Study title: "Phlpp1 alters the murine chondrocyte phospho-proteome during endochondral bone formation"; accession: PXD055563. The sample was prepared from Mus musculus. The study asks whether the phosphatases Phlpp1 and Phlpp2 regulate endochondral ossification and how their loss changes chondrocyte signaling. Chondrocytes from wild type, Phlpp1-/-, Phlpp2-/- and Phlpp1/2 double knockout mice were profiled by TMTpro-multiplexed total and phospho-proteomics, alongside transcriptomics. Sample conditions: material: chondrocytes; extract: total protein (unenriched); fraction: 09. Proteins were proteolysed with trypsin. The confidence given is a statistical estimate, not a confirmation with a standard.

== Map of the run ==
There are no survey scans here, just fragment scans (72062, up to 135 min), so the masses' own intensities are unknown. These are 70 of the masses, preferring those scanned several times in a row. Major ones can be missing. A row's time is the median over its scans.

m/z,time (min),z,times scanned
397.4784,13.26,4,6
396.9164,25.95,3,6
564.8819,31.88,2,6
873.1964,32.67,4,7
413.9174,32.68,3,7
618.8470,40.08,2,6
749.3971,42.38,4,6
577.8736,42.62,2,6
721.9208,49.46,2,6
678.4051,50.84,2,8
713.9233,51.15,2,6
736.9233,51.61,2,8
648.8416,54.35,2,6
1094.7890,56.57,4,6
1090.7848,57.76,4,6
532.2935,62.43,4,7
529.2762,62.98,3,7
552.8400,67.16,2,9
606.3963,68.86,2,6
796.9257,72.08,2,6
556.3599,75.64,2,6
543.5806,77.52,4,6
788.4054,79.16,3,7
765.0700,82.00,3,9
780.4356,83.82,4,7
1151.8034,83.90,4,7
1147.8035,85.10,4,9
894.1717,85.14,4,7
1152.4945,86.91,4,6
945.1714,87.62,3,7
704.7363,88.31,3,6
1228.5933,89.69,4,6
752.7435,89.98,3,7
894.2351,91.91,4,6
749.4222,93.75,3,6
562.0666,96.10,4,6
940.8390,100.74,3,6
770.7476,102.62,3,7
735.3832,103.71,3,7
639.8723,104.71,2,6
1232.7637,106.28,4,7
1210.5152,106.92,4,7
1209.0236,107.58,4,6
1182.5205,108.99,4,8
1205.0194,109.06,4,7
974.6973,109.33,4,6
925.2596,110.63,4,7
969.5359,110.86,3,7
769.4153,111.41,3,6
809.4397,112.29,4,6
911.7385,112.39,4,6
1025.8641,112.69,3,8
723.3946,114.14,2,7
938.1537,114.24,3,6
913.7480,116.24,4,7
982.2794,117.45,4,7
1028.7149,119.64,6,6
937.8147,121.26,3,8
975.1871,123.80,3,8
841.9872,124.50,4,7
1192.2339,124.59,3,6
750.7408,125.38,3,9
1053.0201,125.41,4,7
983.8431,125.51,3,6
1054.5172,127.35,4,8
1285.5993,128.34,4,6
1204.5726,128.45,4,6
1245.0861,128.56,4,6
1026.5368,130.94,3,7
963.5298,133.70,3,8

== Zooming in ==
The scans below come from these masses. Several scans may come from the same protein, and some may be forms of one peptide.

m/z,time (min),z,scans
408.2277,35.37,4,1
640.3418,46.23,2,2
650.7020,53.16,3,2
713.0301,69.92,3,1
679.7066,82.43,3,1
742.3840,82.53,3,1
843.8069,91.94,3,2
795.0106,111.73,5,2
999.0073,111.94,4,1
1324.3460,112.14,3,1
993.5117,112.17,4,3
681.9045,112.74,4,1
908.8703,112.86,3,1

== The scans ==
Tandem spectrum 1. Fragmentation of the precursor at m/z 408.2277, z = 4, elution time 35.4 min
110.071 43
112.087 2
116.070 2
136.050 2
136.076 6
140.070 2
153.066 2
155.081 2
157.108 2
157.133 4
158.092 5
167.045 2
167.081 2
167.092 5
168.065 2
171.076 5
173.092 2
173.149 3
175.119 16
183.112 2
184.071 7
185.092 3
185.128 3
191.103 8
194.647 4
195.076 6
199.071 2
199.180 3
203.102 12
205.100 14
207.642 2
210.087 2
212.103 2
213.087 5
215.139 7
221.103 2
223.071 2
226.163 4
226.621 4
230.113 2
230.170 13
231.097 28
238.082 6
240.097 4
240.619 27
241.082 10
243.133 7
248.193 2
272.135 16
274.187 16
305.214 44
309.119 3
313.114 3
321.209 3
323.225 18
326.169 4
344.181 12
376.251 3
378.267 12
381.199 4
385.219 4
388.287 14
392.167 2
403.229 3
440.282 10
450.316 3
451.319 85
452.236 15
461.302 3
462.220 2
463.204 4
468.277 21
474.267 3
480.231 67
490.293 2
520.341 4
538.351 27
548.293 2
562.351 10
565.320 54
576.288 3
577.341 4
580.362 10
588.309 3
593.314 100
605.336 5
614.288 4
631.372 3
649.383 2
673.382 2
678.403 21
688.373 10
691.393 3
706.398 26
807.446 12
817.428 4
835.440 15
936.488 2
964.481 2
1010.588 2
Ion assignments:
y1+: 451.32
y1++: 226.16
y2+: 538.35
b2+: 272.14
b3++: 205.10
b4+: 480.23
b4++: 240.62
b5+: 593.31
b6+: 706.40
b7+: 835.44
b8+: 964.48
y2-H2O+: 520.34
y3-NH3+: 649.38
b3-NH3+: 392.17
b4-H2O+: 462.22
b4-NH3+: 463.20
b5-NH3+: 576.29
b7-H2O+: 817.43
a3+: 381.20
a4+: 452.24
a5+: 565.32
a6+: 678.40
a7+: 807.45
a8+: 936.49
AL-CO internal: 157.13
AL internal: 185.13
LE-CO internal: 215.14
LE internal: 243.13
immonium H: 110.07
immonium R-NH3: 112.09
whole tag: 305.21
Possible identities:
* RDHALLEEQSK[+304.2071] (99%)
Protein: Alpha-actinin-4 (Actn4, P57780)

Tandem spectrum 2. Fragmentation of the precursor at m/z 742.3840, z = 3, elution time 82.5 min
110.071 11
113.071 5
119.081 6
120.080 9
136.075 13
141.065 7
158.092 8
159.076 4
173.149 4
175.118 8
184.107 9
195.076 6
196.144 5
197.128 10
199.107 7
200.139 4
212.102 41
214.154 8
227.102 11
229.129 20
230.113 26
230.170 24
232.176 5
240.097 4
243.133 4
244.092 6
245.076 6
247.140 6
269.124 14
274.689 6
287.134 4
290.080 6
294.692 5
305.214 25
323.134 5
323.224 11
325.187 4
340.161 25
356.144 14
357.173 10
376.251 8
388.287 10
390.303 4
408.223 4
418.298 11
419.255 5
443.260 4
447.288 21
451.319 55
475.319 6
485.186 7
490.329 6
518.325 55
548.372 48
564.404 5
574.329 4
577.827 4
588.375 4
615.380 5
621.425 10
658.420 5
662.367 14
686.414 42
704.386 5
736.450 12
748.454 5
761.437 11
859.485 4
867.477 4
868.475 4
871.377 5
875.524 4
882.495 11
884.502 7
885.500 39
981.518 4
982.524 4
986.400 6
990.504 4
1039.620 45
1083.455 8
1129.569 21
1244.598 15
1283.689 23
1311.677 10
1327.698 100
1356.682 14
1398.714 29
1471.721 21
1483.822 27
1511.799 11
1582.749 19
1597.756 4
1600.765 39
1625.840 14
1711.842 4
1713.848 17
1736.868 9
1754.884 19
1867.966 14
Ion assignments:
y1+: 451.32
y2+: 564.40
y3+: 621.43
y4+: 736.45
y6+: 1039.62
y7++: 577.83
y8+: 1283.69
y9+: 1398.71
y10+: 1511.80
y11+: 1625.84
y12+: 1754.88
y13+: 1867.97
b3+: 230.11
y5-NH3+: 875.52
y12-H2O+: 1736.87
b3-H2O+: 212.10
b4-H2O+: 340.16
GTQ-H2O internal: 269.12
GTQ internal: 287.13
immonium F: 120.08
whole tag: 305.21
Possible identities:
* AGTQIENIDEDFRDGLK[+304.2071] (99%)
Protein: Alpha-actinin-4 (Actn4, P57780)

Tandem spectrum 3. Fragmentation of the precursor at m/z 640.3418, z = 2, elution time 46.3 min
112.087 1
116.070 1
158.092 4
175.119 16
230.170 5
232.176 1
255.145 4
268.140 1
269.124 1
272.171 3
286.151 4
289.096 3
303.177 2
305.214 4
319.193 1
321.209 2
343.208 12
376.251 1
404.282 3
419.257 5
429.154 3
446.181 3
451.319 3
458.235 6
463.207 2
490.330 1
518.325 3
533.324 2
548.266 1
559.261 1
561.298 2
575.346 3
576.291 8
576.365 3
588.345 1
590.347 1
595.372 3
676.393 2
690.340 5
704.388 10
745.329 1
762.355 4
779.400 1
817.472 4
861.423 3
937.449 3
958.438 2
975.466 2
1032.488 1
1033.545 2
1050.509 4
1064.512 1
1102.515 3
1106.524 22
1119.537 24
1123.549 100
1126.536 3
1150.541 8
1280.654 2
Ion assignments:
y1+: 175.12
y2+: 303.18
y3+: 463.21
y4+: 576.29
y6+: 762.36
y7+: 861.42
b1+: 419.26
b2+: 518.33
b3+: 575.35
b4+: 704.39
b5+: 817.47
y1-NH3+: 158.09
y2-NH3+: 286.15
y3-NH3+: 446.18
y4-NH3+: 559.26
y6-NH3+: 745.33
a2+: 490.33
a4+: 676.39
immonium R-NH3: 112.09
whole tag: 305.21
Possible identities:
* [+304.2071]-NVGELC[+57.0215]QR (99%)
Protein: Prenylated Rab acceptor protein 1 (Rabac1, Q9Z0S9)

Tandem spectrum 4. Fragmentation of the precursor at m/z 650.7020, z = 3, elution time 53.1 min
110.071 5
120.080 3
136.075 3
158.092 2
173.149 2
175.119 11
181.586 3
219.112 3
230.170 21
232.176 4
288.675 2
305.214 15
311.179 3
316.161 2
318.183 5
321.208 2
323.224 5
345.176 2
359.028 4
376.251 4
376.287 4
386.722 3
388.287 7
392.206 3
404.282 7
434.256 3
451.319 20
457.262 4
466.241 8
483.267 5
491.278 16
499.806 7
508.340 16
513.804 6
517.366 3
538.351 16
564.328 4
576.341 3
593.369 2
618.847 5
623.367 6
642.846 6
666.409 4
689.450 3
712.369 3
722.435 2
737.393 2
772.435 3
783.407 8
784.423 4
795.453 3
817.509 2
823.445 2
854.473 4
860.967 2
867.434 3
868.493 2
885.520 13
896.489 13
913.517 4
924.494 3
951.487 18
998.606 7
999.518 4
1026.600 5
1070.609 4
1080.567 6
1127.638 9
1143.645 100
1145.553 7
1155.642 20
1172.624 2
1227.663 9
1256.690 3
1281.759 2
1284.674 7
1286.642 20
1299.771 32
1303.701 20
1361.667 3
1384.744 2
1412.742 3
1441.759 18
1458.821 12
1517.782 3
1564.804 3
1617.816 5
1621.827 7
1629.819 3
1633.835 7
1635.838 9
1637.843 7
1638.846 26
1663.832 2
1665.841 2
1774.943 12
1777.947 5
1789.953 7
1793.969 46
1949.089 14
Against scan 1, the neutral mass is about 320.20 Da heavier. The peaks in common include scan 1's y1+ and y2+. Moved by the same mass: that scan's b5+ to 913.52, b6+ to 1026.60, b7+ to 1155.64, b8+ to 1284.67.
Ion assignments:
y1+: 451.32
y2+: 538.35
y3+: 666.41
y4+: 795.45
y5+: 924.49
b2+: 576.34
b2++: 288.68
b5+: 913.52
b5++: 457.26
b6+: 1026.60
b6++: 513.80
b7+: 1155.64
b8+: 1284.67
b8++: 642.85
b9+: 1412.74
b3-NH3+: 712.37
b4-NH3+: 783.41
b4-NH3++: 392.21
b5-NH3+: 896.49
a5+: 885.52
a6+: 998.61
a8+: 1256.69
a9+: 1384.74
immonium H: 110.07
whole tag: 305.21
Possible identities:
* [+304.2071]-RDH[+15.9949]ALLEEQSK[+304.2071] (75%)
Protein: Alpha-actinin-4 (Actn4, P57780), if the peptide is right

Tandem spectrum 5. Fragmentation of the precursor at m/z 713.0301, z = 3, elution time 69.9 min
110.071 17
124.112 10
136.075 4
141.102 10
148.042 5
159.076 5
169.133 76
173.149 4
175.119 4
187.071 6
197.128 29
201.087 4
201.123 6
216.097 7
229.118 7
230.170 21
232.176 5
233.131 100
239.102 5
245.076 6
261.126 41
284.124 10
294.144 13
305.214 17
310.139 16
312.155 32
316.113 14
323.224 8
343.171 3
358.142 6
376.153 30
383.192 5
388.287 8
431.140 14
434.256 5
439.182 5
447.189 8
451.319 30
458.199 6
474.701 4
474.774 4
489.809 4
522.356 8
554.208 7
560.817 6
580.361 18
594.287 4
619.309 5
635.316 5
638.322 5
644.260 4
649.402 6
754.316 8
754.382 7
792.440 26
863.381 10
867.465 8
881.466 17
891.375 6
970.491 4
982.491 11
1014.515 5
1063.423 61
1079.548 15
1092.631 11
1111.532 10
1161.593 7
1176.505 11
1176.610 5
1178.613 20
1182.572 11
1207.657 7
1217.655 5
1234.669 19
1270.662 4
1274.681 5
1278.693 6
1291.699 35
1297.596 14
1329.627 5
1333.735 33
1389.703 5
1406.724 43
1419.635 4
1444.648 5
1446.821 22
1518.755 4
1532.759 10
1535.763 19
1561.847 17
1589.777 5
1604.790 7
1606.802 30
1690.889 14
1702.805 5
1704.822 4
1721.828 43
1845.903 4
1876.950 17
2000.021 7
Ion assignments:
y1+: 451.32
y2+: 580.36
y4+: 792.44
y5++: 474.77
y7++: 560.82
y8+: 1234.67
y9+: 1333.74
y10+: 1446.82
y11+: 1561.85
y12+: 1690.89
y13++: 881.47
y14+: 1876.95
b2+: 261.13
b3+: 376.15
b4+: 447.19
b2-CH4SO+: 197.13
b3-CH4SO+: 312.16
b3-H2O+: 358.14
b4-CH4SO+: 383.19
a2+: 233.13
DAE internal: 316.11
DAED internal: 431.14
whole tag: 305.21
Possible identities:
* M[+15.9949]LDAEDIVNTARPDEK[+304.2071] (99%)
Protein: Alpha-actinin-4 (Actn4, P57780)

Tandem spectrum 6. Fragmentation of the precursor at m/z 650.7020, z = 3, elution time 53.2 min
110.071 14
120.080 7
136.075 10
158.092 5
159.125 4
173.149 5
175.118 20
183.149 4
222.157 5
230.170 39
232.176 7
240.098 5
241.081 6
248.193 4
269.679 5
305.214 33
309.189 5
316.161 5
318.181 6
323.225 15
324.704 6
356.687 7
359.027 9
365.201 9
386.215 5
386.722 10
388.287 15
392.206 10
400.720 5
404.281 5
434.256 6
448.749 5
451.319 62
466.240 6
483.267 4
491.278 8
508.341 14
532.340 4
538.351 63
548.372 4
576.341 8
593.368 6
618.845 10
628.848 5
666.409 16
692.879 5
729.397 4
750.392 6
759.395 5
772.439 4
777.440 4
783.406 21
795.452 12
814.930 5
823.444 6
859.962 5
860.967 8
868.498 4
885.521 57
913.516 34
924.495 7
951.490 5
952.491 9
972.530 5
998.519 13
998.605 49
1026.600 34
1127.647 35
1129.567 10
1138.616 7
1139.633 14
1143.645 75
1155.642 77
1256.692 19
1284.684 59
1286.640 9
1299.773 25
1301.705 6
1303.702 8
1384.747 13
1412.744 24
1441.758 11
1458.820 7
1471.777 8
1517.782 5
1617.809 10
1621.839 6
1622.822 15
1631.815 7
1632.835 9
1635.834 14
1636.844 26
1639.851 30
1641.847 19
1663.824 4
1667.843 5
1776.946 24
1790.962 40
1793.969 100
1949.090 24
Compared with scan 1, the neutral mass is about 320.20 Da heavier. Shared peaks include scan 1's y1+ and y2+. Shifted by that mass, divided by the ion's charge: scan 1's b3++ to 365.20, b4++ to 400.72, b5+ to 913.52, b6+ to 1026.60, b7+ to 1155.64.
Ion assignments:
y1+: 451.32
y2+: 538.35
y2++: 269.68
y3+: 666.41
y4+: 795.45
y5+: 924.50
b2+: 576.34
b3+: 729.40
b3++: 365.20
b4++: 400.72
b5+: 913.52
b6+: 1026.60
b7+: 1155.64
b8+: 1284.68
b9+: 1412.74
b10++: 750.39
y3-H2O++: 324.70
y4-H2O+: 777.44
y10-H2O+: 1471.78
b3-NH3++: 356.69
b4-NH3+: 783.41
b4-NH3++: 392.21
b5-NH3++: 448.75
b7-NH3+: 1138.62
a5+: 885.52
a6+: 998.61
a7+: 1127.65
a8+: 1256.69
a9+: 1384.75
immonium H: 110.07
whole tag: 305.21
Possible identities:
* [+304.2071]-RDH[+15.9949]ALLEEQSK[+304.2071] (90%)
Protein: Alpha-actinin-4 (Actn4, P57780)

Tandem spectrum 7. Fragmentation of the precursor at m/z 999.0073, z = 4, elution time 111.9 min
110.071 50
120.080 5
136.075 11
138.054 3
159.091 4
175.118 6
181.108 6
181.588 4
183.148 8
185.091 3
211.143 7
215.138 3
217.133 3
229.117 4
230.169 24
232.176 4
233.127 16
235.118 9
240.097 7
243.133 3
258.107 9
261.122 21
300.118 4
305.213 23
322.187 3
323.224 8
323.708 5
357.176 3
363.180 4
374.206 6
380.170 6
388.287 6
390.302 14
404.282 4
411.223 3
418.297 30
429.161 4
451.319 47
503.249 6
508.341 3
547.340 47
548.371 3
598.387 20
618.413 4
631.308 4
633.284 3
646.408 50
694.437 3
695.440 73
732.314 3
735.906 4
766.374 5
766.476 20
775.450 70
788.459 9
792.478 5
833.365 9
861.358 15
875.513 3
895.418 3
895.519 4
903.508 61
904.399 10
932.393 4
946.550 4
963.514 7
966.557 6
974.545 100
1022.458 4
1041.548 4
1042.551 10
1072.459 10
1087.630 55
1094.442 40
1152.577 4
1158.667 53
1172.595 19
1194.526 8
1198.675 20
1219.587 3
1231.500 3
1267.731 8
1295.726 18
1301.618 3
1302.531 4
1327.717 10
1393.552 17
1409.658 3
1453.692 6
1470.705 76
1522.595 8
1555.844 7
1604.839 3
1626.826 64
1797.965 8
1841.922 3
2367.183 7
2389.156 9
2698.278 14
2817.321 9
Ion assignments:
y1+: 451.32
y2+: 598.39
y3+: 695.44
y4+: 766.48
y5+: 895.52
y6+: 966.56
y9+: 1327.72
y12+: 1626.83
y18++: 1219.59
y20+: 2698.28
y22++: 1453.69
b1+: 418.30
b2+: 547.34
b3+: 646.41
b4+: 775.45
b5+: 903.51
b6+: 974.55
b7+: 1087.63
b8+: 1158.67
b9+: 1295.73
b11+: 1555.84
b13+: 1797.97
b14++: 963.51
b17+: 2367.18
b21+: 2817.32
y21-NH3++: 1409.66
a1+: 390.30
a3+: 618.41
a5+: 875.51
a6+: 946.55
a9+: 1267.73
PI-CO internal: 183.15
PS internal: 185.09
PI internal: 211.14
LE-CO internal: 215.14
EV internal: 229.12
PY-CO internal: 233.13
HP internal: 235.12
EQ-H2O internal: 240.10
LE internal: 243.13
EQ internal: 258.11
PY internal: 261.12
DPS internal: 300.12
LAH internal: 322.19
VEQ internal: 357.18
PYL internal: 374.21
PIAE internal: 411.22
PYLE internal: 503.25
PYLEQ internal: 631.31
immonium H: 110.07
immonium F: 120.08
immonium Y: 136.08
whole tag: 305.21
Possible identities:
* [+304.2071]-IEVEQALAHPYLEQYYDPSDEPIAEAPFK[+304.2071] with a sodium ion in place of a proton (+21.982 Da) (unlocalised) (90%)
Protein: Mitogen-activated protein kinase 1 (Mapk1, P63085)

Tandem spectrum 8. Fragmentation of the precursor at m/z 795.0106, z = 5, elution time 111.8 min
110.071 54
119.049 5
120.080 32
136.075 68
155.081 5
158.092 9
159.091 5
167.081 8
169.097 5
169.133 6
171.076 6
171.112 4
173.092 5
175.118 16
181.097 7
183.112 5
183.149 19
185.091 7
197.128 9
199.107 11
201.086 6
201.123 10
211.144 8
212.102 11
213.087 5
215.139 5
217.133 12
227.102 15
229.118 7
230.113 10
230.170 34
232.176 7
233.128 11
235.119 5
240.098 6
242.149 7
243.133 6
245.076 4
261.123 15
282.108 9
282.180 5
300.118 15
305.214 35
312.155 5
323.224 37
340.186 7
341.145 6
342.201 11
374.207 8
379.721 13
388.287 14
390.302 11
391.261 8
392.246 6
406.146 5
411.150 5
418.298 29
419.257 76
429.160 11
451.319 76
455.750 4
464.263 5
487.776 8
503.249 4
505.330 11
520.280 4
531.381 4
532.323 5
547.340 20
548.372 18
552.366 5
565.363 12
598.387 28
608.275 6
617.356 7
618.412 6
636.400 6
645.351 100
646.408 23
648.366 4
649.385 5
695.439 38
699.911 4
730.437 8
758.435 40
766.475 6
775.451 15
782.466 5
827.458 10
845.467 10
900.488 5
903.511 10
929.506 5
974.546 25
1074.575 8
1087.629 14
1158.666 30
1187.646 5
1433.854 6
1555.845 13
Against scan 7, this peptide measures about 21.98 Da lighter. The peaks in common include scan 7's b6+, b7+, b8+, b11+, y1+, y2+, y3+ and y4+.
Ion assignments:
y1+: 451.32
y2+: 598.39
y3+: 695.44
y4+: 766.48
b1+: 418.30
b2+: 547.34
b3+: 646.41
b4+: 775.45
b5+: 903.51
b6+: 974.55
b7+: 1087.63
b8+: 1158.67
b9++: 648.37
b11+: 1555.85
a1+: 390.30
a3+: 618.41
DPS-H2O internal: 282.11
PIA internal: 282.18
DPS internal: 300.12
EPI internal: 340.19
PYL internal: 374.21
PSDE internal: 429.16
PYLE internal: 503.25
immonium H: 110.07
immonium F: 120.08
immonium Y: 136.08
whole tag: 305.21
Possible identities:
* [+304.2071]-IEVEQALAHPYLEQYYDPSDEPIAEAPFK[+304.2071] (99%)
Protein: Mitogen-activated protein kinase 1 (Mapk1, P63085)

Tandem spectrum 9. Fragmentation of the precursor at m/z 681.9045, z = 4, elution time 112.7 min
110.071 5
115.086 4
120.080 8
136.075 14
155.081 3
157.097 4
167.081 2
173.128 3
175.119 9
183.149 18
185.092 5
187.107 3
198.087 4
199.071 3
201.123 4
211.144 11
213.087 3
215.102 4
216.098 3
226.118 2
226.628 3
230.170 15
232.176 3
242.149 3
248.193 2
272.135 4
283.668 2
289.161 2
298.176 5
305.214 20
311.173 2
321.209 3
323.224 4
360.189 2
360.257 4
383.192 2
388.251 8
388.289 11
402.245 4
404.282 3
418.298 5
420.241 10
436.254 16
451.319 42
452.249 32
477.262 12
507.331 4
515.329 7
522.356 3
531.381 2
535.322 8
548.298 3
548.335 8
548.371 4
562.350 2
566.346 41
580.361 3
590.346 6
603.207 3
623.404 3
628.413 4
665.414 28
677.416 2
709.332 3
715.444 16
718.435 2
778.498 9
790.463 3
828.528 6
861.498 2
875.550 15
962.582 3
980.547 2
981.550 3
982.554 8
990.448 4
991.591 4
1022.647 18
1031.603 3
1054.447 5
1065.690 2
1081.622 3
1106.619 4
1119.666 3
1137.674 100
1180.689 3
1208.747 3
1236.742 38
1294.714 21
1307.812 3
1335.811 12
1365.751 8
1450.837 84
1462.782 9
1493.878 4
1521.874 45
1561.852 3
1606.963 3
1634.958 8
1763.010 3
Ion assignments:
y1+: 451.32
y2+: 566.35
y3+: 665.41
y4+: 778.50
y5+: 875.55
y6+: 962.58
b1+: 420.24
b2+: 477.26
b3+: 590.35
b4+: 1022.65
b5+: 1137.67
b6+: 1236.74
b7+: 1335.81
b8+: 1450.84
b9+: 1521.87
b10+: 1634.96
b11+: 1763.01
y2-H2O+: 548.34
b5-H2O+: 1119.67
a3+: 562.35
a6+: 1208.75
a7+: 1307.81
a9+: 1493.88
a10+: 1606.96
SP-CO internal: 157.10
SP-H2O internal: 167.08
PL-CO internal: 183.15
SP internal: 185.09
DV-CO internal: 187.11
QS-H2O internal: 198.09
PL internal: 211.14
DV internal: 215.10
QS internal: 216.10
LQ internal: 242.15
SPL internal: 298.18
GLK[+304.2071]D internal: 718.44
whole tag: 305.21
Possible identities:
* [+304.2071]-DGLK[+304.2071]DVVDALQSPLVDK[+304.2071] (99%)
Protein: Acyl-coenzyme A thioesterase 1 (Acot1, O55137)

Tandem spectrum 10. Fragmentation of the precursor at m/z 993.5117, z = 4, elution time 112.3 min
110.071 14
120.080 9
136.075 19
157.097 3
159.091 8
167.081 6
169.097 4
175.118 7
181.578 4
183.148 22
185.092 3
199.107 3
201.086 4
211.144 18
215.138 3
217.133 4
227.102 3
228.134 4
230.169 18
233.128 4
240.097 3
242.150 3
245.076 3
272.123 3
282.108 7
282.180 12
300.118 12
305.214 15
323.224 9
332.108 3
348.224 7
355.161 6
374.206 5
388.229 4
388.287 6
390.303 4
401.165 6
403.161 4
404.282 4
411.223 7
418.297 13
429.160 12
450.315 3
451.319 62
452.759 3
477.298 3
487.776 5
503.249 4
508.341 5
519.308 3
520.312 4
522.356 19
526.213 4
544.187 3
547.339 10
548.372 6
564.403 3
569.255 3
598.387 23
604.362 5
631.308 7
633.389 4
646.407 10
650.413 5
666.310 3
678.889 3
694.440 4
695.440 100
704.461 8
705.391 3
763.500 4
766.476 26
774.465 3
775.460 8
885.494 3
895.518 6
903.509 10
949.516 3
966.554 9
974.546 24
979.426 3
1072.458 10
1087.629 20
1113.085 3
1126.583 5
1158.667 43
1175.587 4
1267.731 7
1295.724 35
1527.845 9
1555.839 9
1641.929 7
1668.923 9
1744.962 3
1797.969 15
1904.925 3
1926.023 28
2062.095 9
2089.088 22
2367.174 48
The same neutral mass as scan 8, in a different charge state. Shared peaks include that scan's b6+, b7+, b8+, b11+, y1+, y2+, y3+ and y4+.
Ion assignments:
y1+: 451.32
y2+: 598.39
y3+: 695.44
y3++: 348.22
y4+: 766.48
y5+: 895.52
y6+: 966.55
b1+: 418.30
b2+: 547.34
b3+: 646.41
b5+: 903.51
b6+: 974.55
b7+: 1087.63
b8+: 1158.67
b9+: 1295.72
b11+: 1555.84
b12+: 1668.92
b13+: 1797.97
b14+: 1926.02
b15+: 2089.09
b16++: 1126.58
b17+: 2367.17
b5-H2O+: 885.49
b17-NH3++: 1175.59
a1+: 390.30
a9+: 1267.73
a11+: 1527.85
PS-CO internal: 157.10
PS-H2O internal: 167.08
AP internal: 169.10
PI-CO internal: 183.15
PS internal: 185.09
EP-CO internal: 199.11
AE internal: 201.09
PI internal: 211.14
EP internal: 227.10
DE internal: 245.08
AEA internal: 272.12
DPS-H2O internal: 282.11
PIA internal: 282.18
DPS internal: 300.12
SDE internal: 332.11
PYL internal: 374.21
EPIA internal: 411.22
PSDE internal: 429.16
PYLE internal: 503.25
PSDEP internal: 526.21
PYLEQ internal: 631.31
immonium H: 110.07
immonium F: 120.08
immonium Y: 136.08
whole tag: 305.21
Possible identities:
* [+304.2071]-IEVEQALAHPYLEQYYDPSDEPIAEAPFK[+304.2071] (99%)
Protein: Mitogen-activated protein kinase 1 (Mapk1, P63085)

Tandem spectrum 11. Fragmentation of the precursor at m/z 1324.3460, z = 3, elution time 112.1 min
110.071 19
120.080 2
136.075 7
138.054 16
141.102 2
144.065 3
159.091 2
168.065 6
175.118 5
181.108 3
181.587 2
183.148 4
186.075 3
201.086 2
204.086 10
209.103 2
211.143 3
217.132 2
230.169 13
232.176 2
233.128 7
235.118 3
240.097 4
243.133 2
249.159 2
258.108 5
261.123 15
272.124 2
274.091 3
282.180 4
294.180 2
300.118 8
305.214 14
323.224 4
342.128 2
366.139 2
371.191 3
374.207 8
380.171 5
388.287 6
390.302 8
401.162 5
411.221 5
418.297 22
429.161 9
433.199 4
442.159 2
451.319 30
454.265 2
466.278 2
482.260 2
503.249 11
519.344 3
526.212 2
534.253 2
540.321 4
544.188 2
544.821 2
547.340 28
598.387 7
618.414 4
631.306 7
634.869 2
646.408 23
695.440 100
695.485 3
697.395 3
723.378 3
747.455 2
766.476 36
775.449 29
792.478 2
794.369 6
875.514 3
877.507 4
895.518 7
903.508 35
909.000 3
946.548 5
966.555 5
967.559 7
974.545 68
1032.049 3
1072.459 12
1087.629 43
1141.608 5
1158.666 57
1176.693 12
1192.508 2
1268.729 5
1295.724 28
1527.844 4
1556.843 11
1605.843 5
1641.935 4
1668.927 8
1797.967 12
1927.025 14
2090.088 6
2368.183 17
Same neutral mass as scan 8, at another charge and at about the same time. Shared peaks include that scan's b5+, b6+, b7+, b8+, y1+, y2+, y3+ and y4+.
Ion assignments:
y1+: 451.32
y2+: 598.39
y3+: 695.44
y4+: 766.48
y5+: 895.52
y6+: 966.56
y7++: 540.32
y8+: 1176.69
b1+: 418.30
b2+: 547.34
b3+: 646.41
b4+: 775.45
b5+: 903.51
b6+: 974.55
b7+: 1087.63
b8+: 1158.67
b9+: 1295.72
b12+: 1668.93
b13+: 1797.97
y5-H2O+: 877.51
a1+: 390.30
a2+: 519.34
a3+: 618.41
a4+: 747.46
a5+: 875.51
a6+: 946.55
AH-CO internal: 181.11
PI-CO internal: 183.15
AE internal: 201.09
AH internal: 209.10
PI internal: 211.14
PY-CO internal: 233.13
HP internal: 235.12
EQ-H2O internal: 240.10
LE internal: 243.13
EQ internal: 258.11
PY internal: 261.12
AEA internal: 272.12
PIA internal: 282.18
DPS internal: 300.12
DEP internal: 342.13
LEQ internal: 371.19
PYL internal: 374.21
EPIA internal: 411.22
PSDE internal: 429.16
YYD internal: 442.16
PIAEA internal: 482.26
PYLE internal: 503.25
PSDEP internal: 526.21
YLEQ internal: 534.25
PYLEQ internal: 631.31
PYLEQY internal: 794.37
immonium H: 110.07
immonium F: 120.08
immonium Y: 136.08
whole tag: 305.21
Possible identities:
* [+304.2071]-IEVEQALAHPYLEQYYDPSDEPIAEAPFK[+304.2071] (99%)
Protein: Mitogen-activated protein kinase 1 (Mapk1, P63085)

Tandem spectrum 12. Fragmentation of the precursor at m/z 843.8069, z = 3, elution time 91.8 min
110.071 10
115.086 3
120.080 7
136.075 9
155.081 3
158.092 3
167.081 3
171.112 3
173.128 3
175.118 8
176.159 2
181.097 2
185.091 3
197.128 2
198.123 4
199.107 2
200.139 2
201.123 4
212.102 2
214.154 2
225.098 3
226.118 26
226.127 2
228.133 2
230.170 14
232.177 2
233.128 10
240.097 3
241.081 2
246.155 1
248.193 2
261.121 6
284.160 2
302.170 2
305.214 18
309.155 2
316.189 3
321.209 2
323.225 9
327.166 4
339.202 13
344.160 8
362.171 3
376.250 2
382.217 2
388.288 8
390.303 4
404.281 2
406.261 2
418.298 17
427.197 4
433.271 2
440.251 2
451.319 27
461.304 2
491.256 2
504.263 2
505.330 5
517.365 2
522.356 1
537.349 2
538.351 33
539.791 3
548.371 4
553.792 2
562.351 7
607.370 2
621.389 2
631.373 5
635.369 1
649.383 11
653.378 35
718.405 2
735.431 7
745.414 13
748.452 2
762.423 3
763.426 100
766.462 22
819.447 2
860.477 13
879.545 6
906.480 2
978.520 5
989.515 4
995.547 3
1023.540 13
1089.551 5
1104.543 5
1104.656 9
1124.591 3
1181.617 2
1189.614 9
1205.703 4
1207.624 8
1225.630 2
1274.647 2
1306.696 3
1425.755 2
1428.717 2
Ion assignments:
y1+: 451.32
y2+: 538.35
y3+: 653.38
y4+: 766.46
y5+: 879.55
y7+: 1104.66
y8+: 1205.70
b1+: 418.30
b2+: 505.33
b3+: 562.35
b4+: 649.38
b5+: 763.43
b6+: 860.48
b7+: 1023.54
b8+: 1124.59
b9+: 1225.63
b11+: 1425.76
y3-H2O+: 635.37
y4-H2O+: 748.45
b4-H2O+: 631.37
b5-H2O+: 745.41
b9-H2O+: 1207.62
b10-H2O+: 1306.70
a1+: 390.30
a4+: 621.39
a5+: 735.43
a7+: 995.55
TP-CO internal: 171.11
TV-CO internal: 173.13
TP-H2O internal: 181.10
PQ-CO internal: 198.12
TP internal: 199.11
TV internal: 201.12
NP internal: 212.10
PQ internal: 226.12
PY-CO internal: 233.13
PY internal: 261.12
TTV-H2O internal: 284.16
TTV internal: 302.17
TPQ-H2O internal: 309.16
TPQ internal: 327.17
PQI internal: 339.20
PYT-H2O internal: 344.16
PYT internal: 362.17
TPQI internal: 440.25
immonium Y: 136.08
whole tag: 305.21
Possible identities:
* [+304.2071]-LSGSNPYTTVTPQIIN[+0.9840]SK[+304.2071] (99%)
Protein: Alpha-actinin-4 (Actn4, P57780)

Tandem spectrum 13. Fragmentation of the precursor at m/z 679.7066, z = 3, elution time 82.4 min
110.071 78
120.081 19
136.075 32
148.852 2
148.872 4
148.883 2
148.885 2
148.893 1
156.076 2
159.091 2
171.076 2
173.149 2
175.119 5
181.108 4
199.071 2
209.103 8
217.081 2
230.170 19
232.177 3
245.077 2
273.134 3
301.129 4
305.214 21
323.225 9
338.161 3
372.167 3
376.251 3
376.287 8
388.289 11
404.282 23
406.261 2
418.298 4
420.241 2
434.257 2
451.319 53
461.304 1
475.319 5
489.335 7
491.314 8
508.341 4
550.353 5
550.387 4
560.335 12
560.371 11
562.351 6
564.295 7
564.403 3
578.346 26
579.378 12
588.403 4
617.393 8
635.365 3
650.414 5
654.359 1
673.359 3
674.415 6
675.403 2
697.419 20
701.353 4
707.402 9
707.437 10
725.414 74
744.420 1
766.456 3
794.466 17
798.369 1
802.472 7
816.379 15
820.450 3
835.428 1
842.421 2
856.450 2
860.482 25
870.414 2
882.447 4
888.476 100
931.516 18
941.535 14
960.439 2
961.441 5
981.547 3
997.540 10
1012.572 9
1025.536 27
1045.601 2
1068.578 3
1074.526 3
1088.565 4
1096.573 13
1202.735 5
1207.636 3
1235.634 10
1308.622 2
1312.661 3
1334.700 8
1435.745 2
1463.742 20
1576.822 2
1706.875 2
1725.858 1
Ion assignments:
y1+: 451.32
y2+: 579.38
y3+: 650.41
y4+: 707.44
y5+: 794.47
y6+: 941.54
y7+: 1012.57
b1+: 404.28
b2+: 491.31
b3+: 578.35
b4+: 725.41
b5+: 888.48
b6+: 1025.54
b7+: 1096.57
y2-NH3+: 562.35
b3-H2O+: 560.34
b4-H2O+: 707.40
b9-H2O+: 1312.66
a1+: 376.29
a3+: 550.35
a4+: 697.42
a5+: 860.48
a6+: 997.54
a7+: 1068.58
HA-CO internal: 181.11
HA internal: 209.10
YH-CO internal: 273.13
YH internal: 301.13
YHA internal: 372.17
immonium H: 110.07
immonium F: 120.08
immonium Y: 136.08
whole tag: 305.21
Possible identities:
* [+304.2071]-VSSFYHAFSGAQK[+304.2071] (99%)
Protein: Alpha-actinin-4 (Actn4, P57780) (or a close relative)

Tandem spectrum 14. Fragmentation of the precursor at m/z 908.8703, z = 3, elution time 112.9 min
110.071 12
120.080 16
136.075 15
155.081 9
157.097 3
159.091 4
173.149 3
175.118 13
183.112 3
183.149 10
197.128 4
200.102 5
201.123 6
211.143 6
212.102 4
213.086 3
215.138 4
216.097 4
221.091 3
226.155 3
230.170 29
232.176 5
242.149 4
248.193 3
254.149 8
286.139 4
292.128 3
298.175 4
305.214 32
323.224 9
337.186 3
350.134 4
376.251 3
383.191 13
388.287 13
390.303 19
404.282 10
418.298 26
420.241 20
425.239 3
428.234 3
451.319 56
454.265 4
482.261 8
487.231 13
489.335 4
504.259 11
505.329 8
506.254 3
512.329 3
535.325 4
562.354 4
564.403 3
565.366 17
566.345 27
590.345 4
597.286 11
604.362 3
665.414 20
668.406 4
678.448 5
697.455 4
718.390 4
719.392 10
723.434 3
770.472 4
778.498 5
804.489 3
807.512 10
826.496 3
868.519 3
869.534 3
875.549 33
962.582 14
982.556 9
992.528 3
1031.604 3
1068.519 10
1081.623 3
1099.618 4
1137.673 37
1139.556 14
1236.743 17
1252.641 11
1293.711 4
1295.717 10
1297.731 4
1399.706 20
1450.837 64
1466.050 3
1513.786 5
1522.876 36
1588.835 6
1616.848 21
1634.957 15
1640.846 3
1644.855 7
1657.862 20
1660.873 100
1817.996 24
The same neutral mass as scan 9, at another charge and at about the same time. Recurring here: that scan's b8+, b10+, y1+, y2+, y3+, y4+, y5+ and y6+.
Ion assignments:
y1+: 451.32
y2+: 566.35
y3+: 665.41
y4+: 778.50
y5+: 875.55
y6+: 962.58
b1+: 420.24
b3+: 590.35
b5+: 1137.67
b6+: 1236.74
b7++: 668.41
b8+: 1450.84
b10+: 1634.96
a3+: 562.35
VDA internal: 286.14
SPL internal: 298.18
PLVD internal: 425.24
whole tag: 305.21
Possible identities:
* [+304.2071]-DGLK[+304.2071]DVVDALQSPLVDK[+304.2071] (99%)
Protein: Acyl-coenzyme A thioesterase 1 (Acot1, O55137)

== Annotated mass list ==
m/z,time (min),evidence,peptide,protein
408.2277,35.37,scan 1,RDHALLEEQSK[+304.2071],Actn4
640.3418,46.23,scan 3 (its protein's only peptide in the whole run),[+304.2071]-NVGELC[+57.0215]QR,Rabac1 (rests on one peptide)
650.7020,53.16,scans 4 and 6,[+304.2071]-RDH[+15.9949]ALLEEQSK[+304.2071],Actn4
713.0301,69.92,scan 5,M[+15.9949]LDAEDIVNTARPDEK[+304.2071],Actn4
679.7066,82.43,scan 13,[+304.2071]-VSSFYHAFSGAQK[+304.2071],Actn4 (or a close relative)
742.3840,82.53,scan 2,AGTQIENIDEDFRDGLK[+304.2071],Actn4
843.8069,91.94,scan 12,[+304.2071]-LSGSNPYTTVTPQIIN[+0.9840]SK[+304.2071],Actn4
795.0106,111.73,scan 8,[+304.2071]-IEVEQALAHPYLEQYYDPSDEPIAEAPFK[+304.2071],Mapk1
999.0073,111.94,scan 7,[+304.2071]-IEVEQALAHPYLEQYYDPSDEPIAEAPFK[+304.2071] with a sodium ion in place of a proton (+21.982 Da) (unlocalised),Mapk1
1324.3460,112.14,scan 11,[+304.2071]-IEVEQALAHPYLEQYYDPSDEPIAEAPFK[+304.2071],Mapk1
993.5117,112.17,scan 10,[+304.2071]-IEVEQALAHPYLEQYYDPSDEPIAEAPFK[+304.2071],Mapk1
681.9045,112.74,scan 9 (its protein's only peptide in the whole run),[+304.2071]-DGLK[+304.2071]DVVDALQSPLVDK[+304.2071],Acot1 (rests on one peptide)
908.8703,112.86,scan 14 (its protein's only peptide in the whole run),[+304.2071]-DGLK[+304.2071]DVVDALQSPLVDK[+304.2071],Acot1 (rests on one peptide)

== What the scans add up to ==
- Scans 1, 2, 5, 6, 12 and 13: 5 peptides of Alpha-actinin-4 (Actn4, P57780). These scans cover residues 68-84, 241-256, 262-274, 606-623 and 634-644 of its 912 residues. 1 of the peptides could also come from a close relative. Scan 4 may belong here too.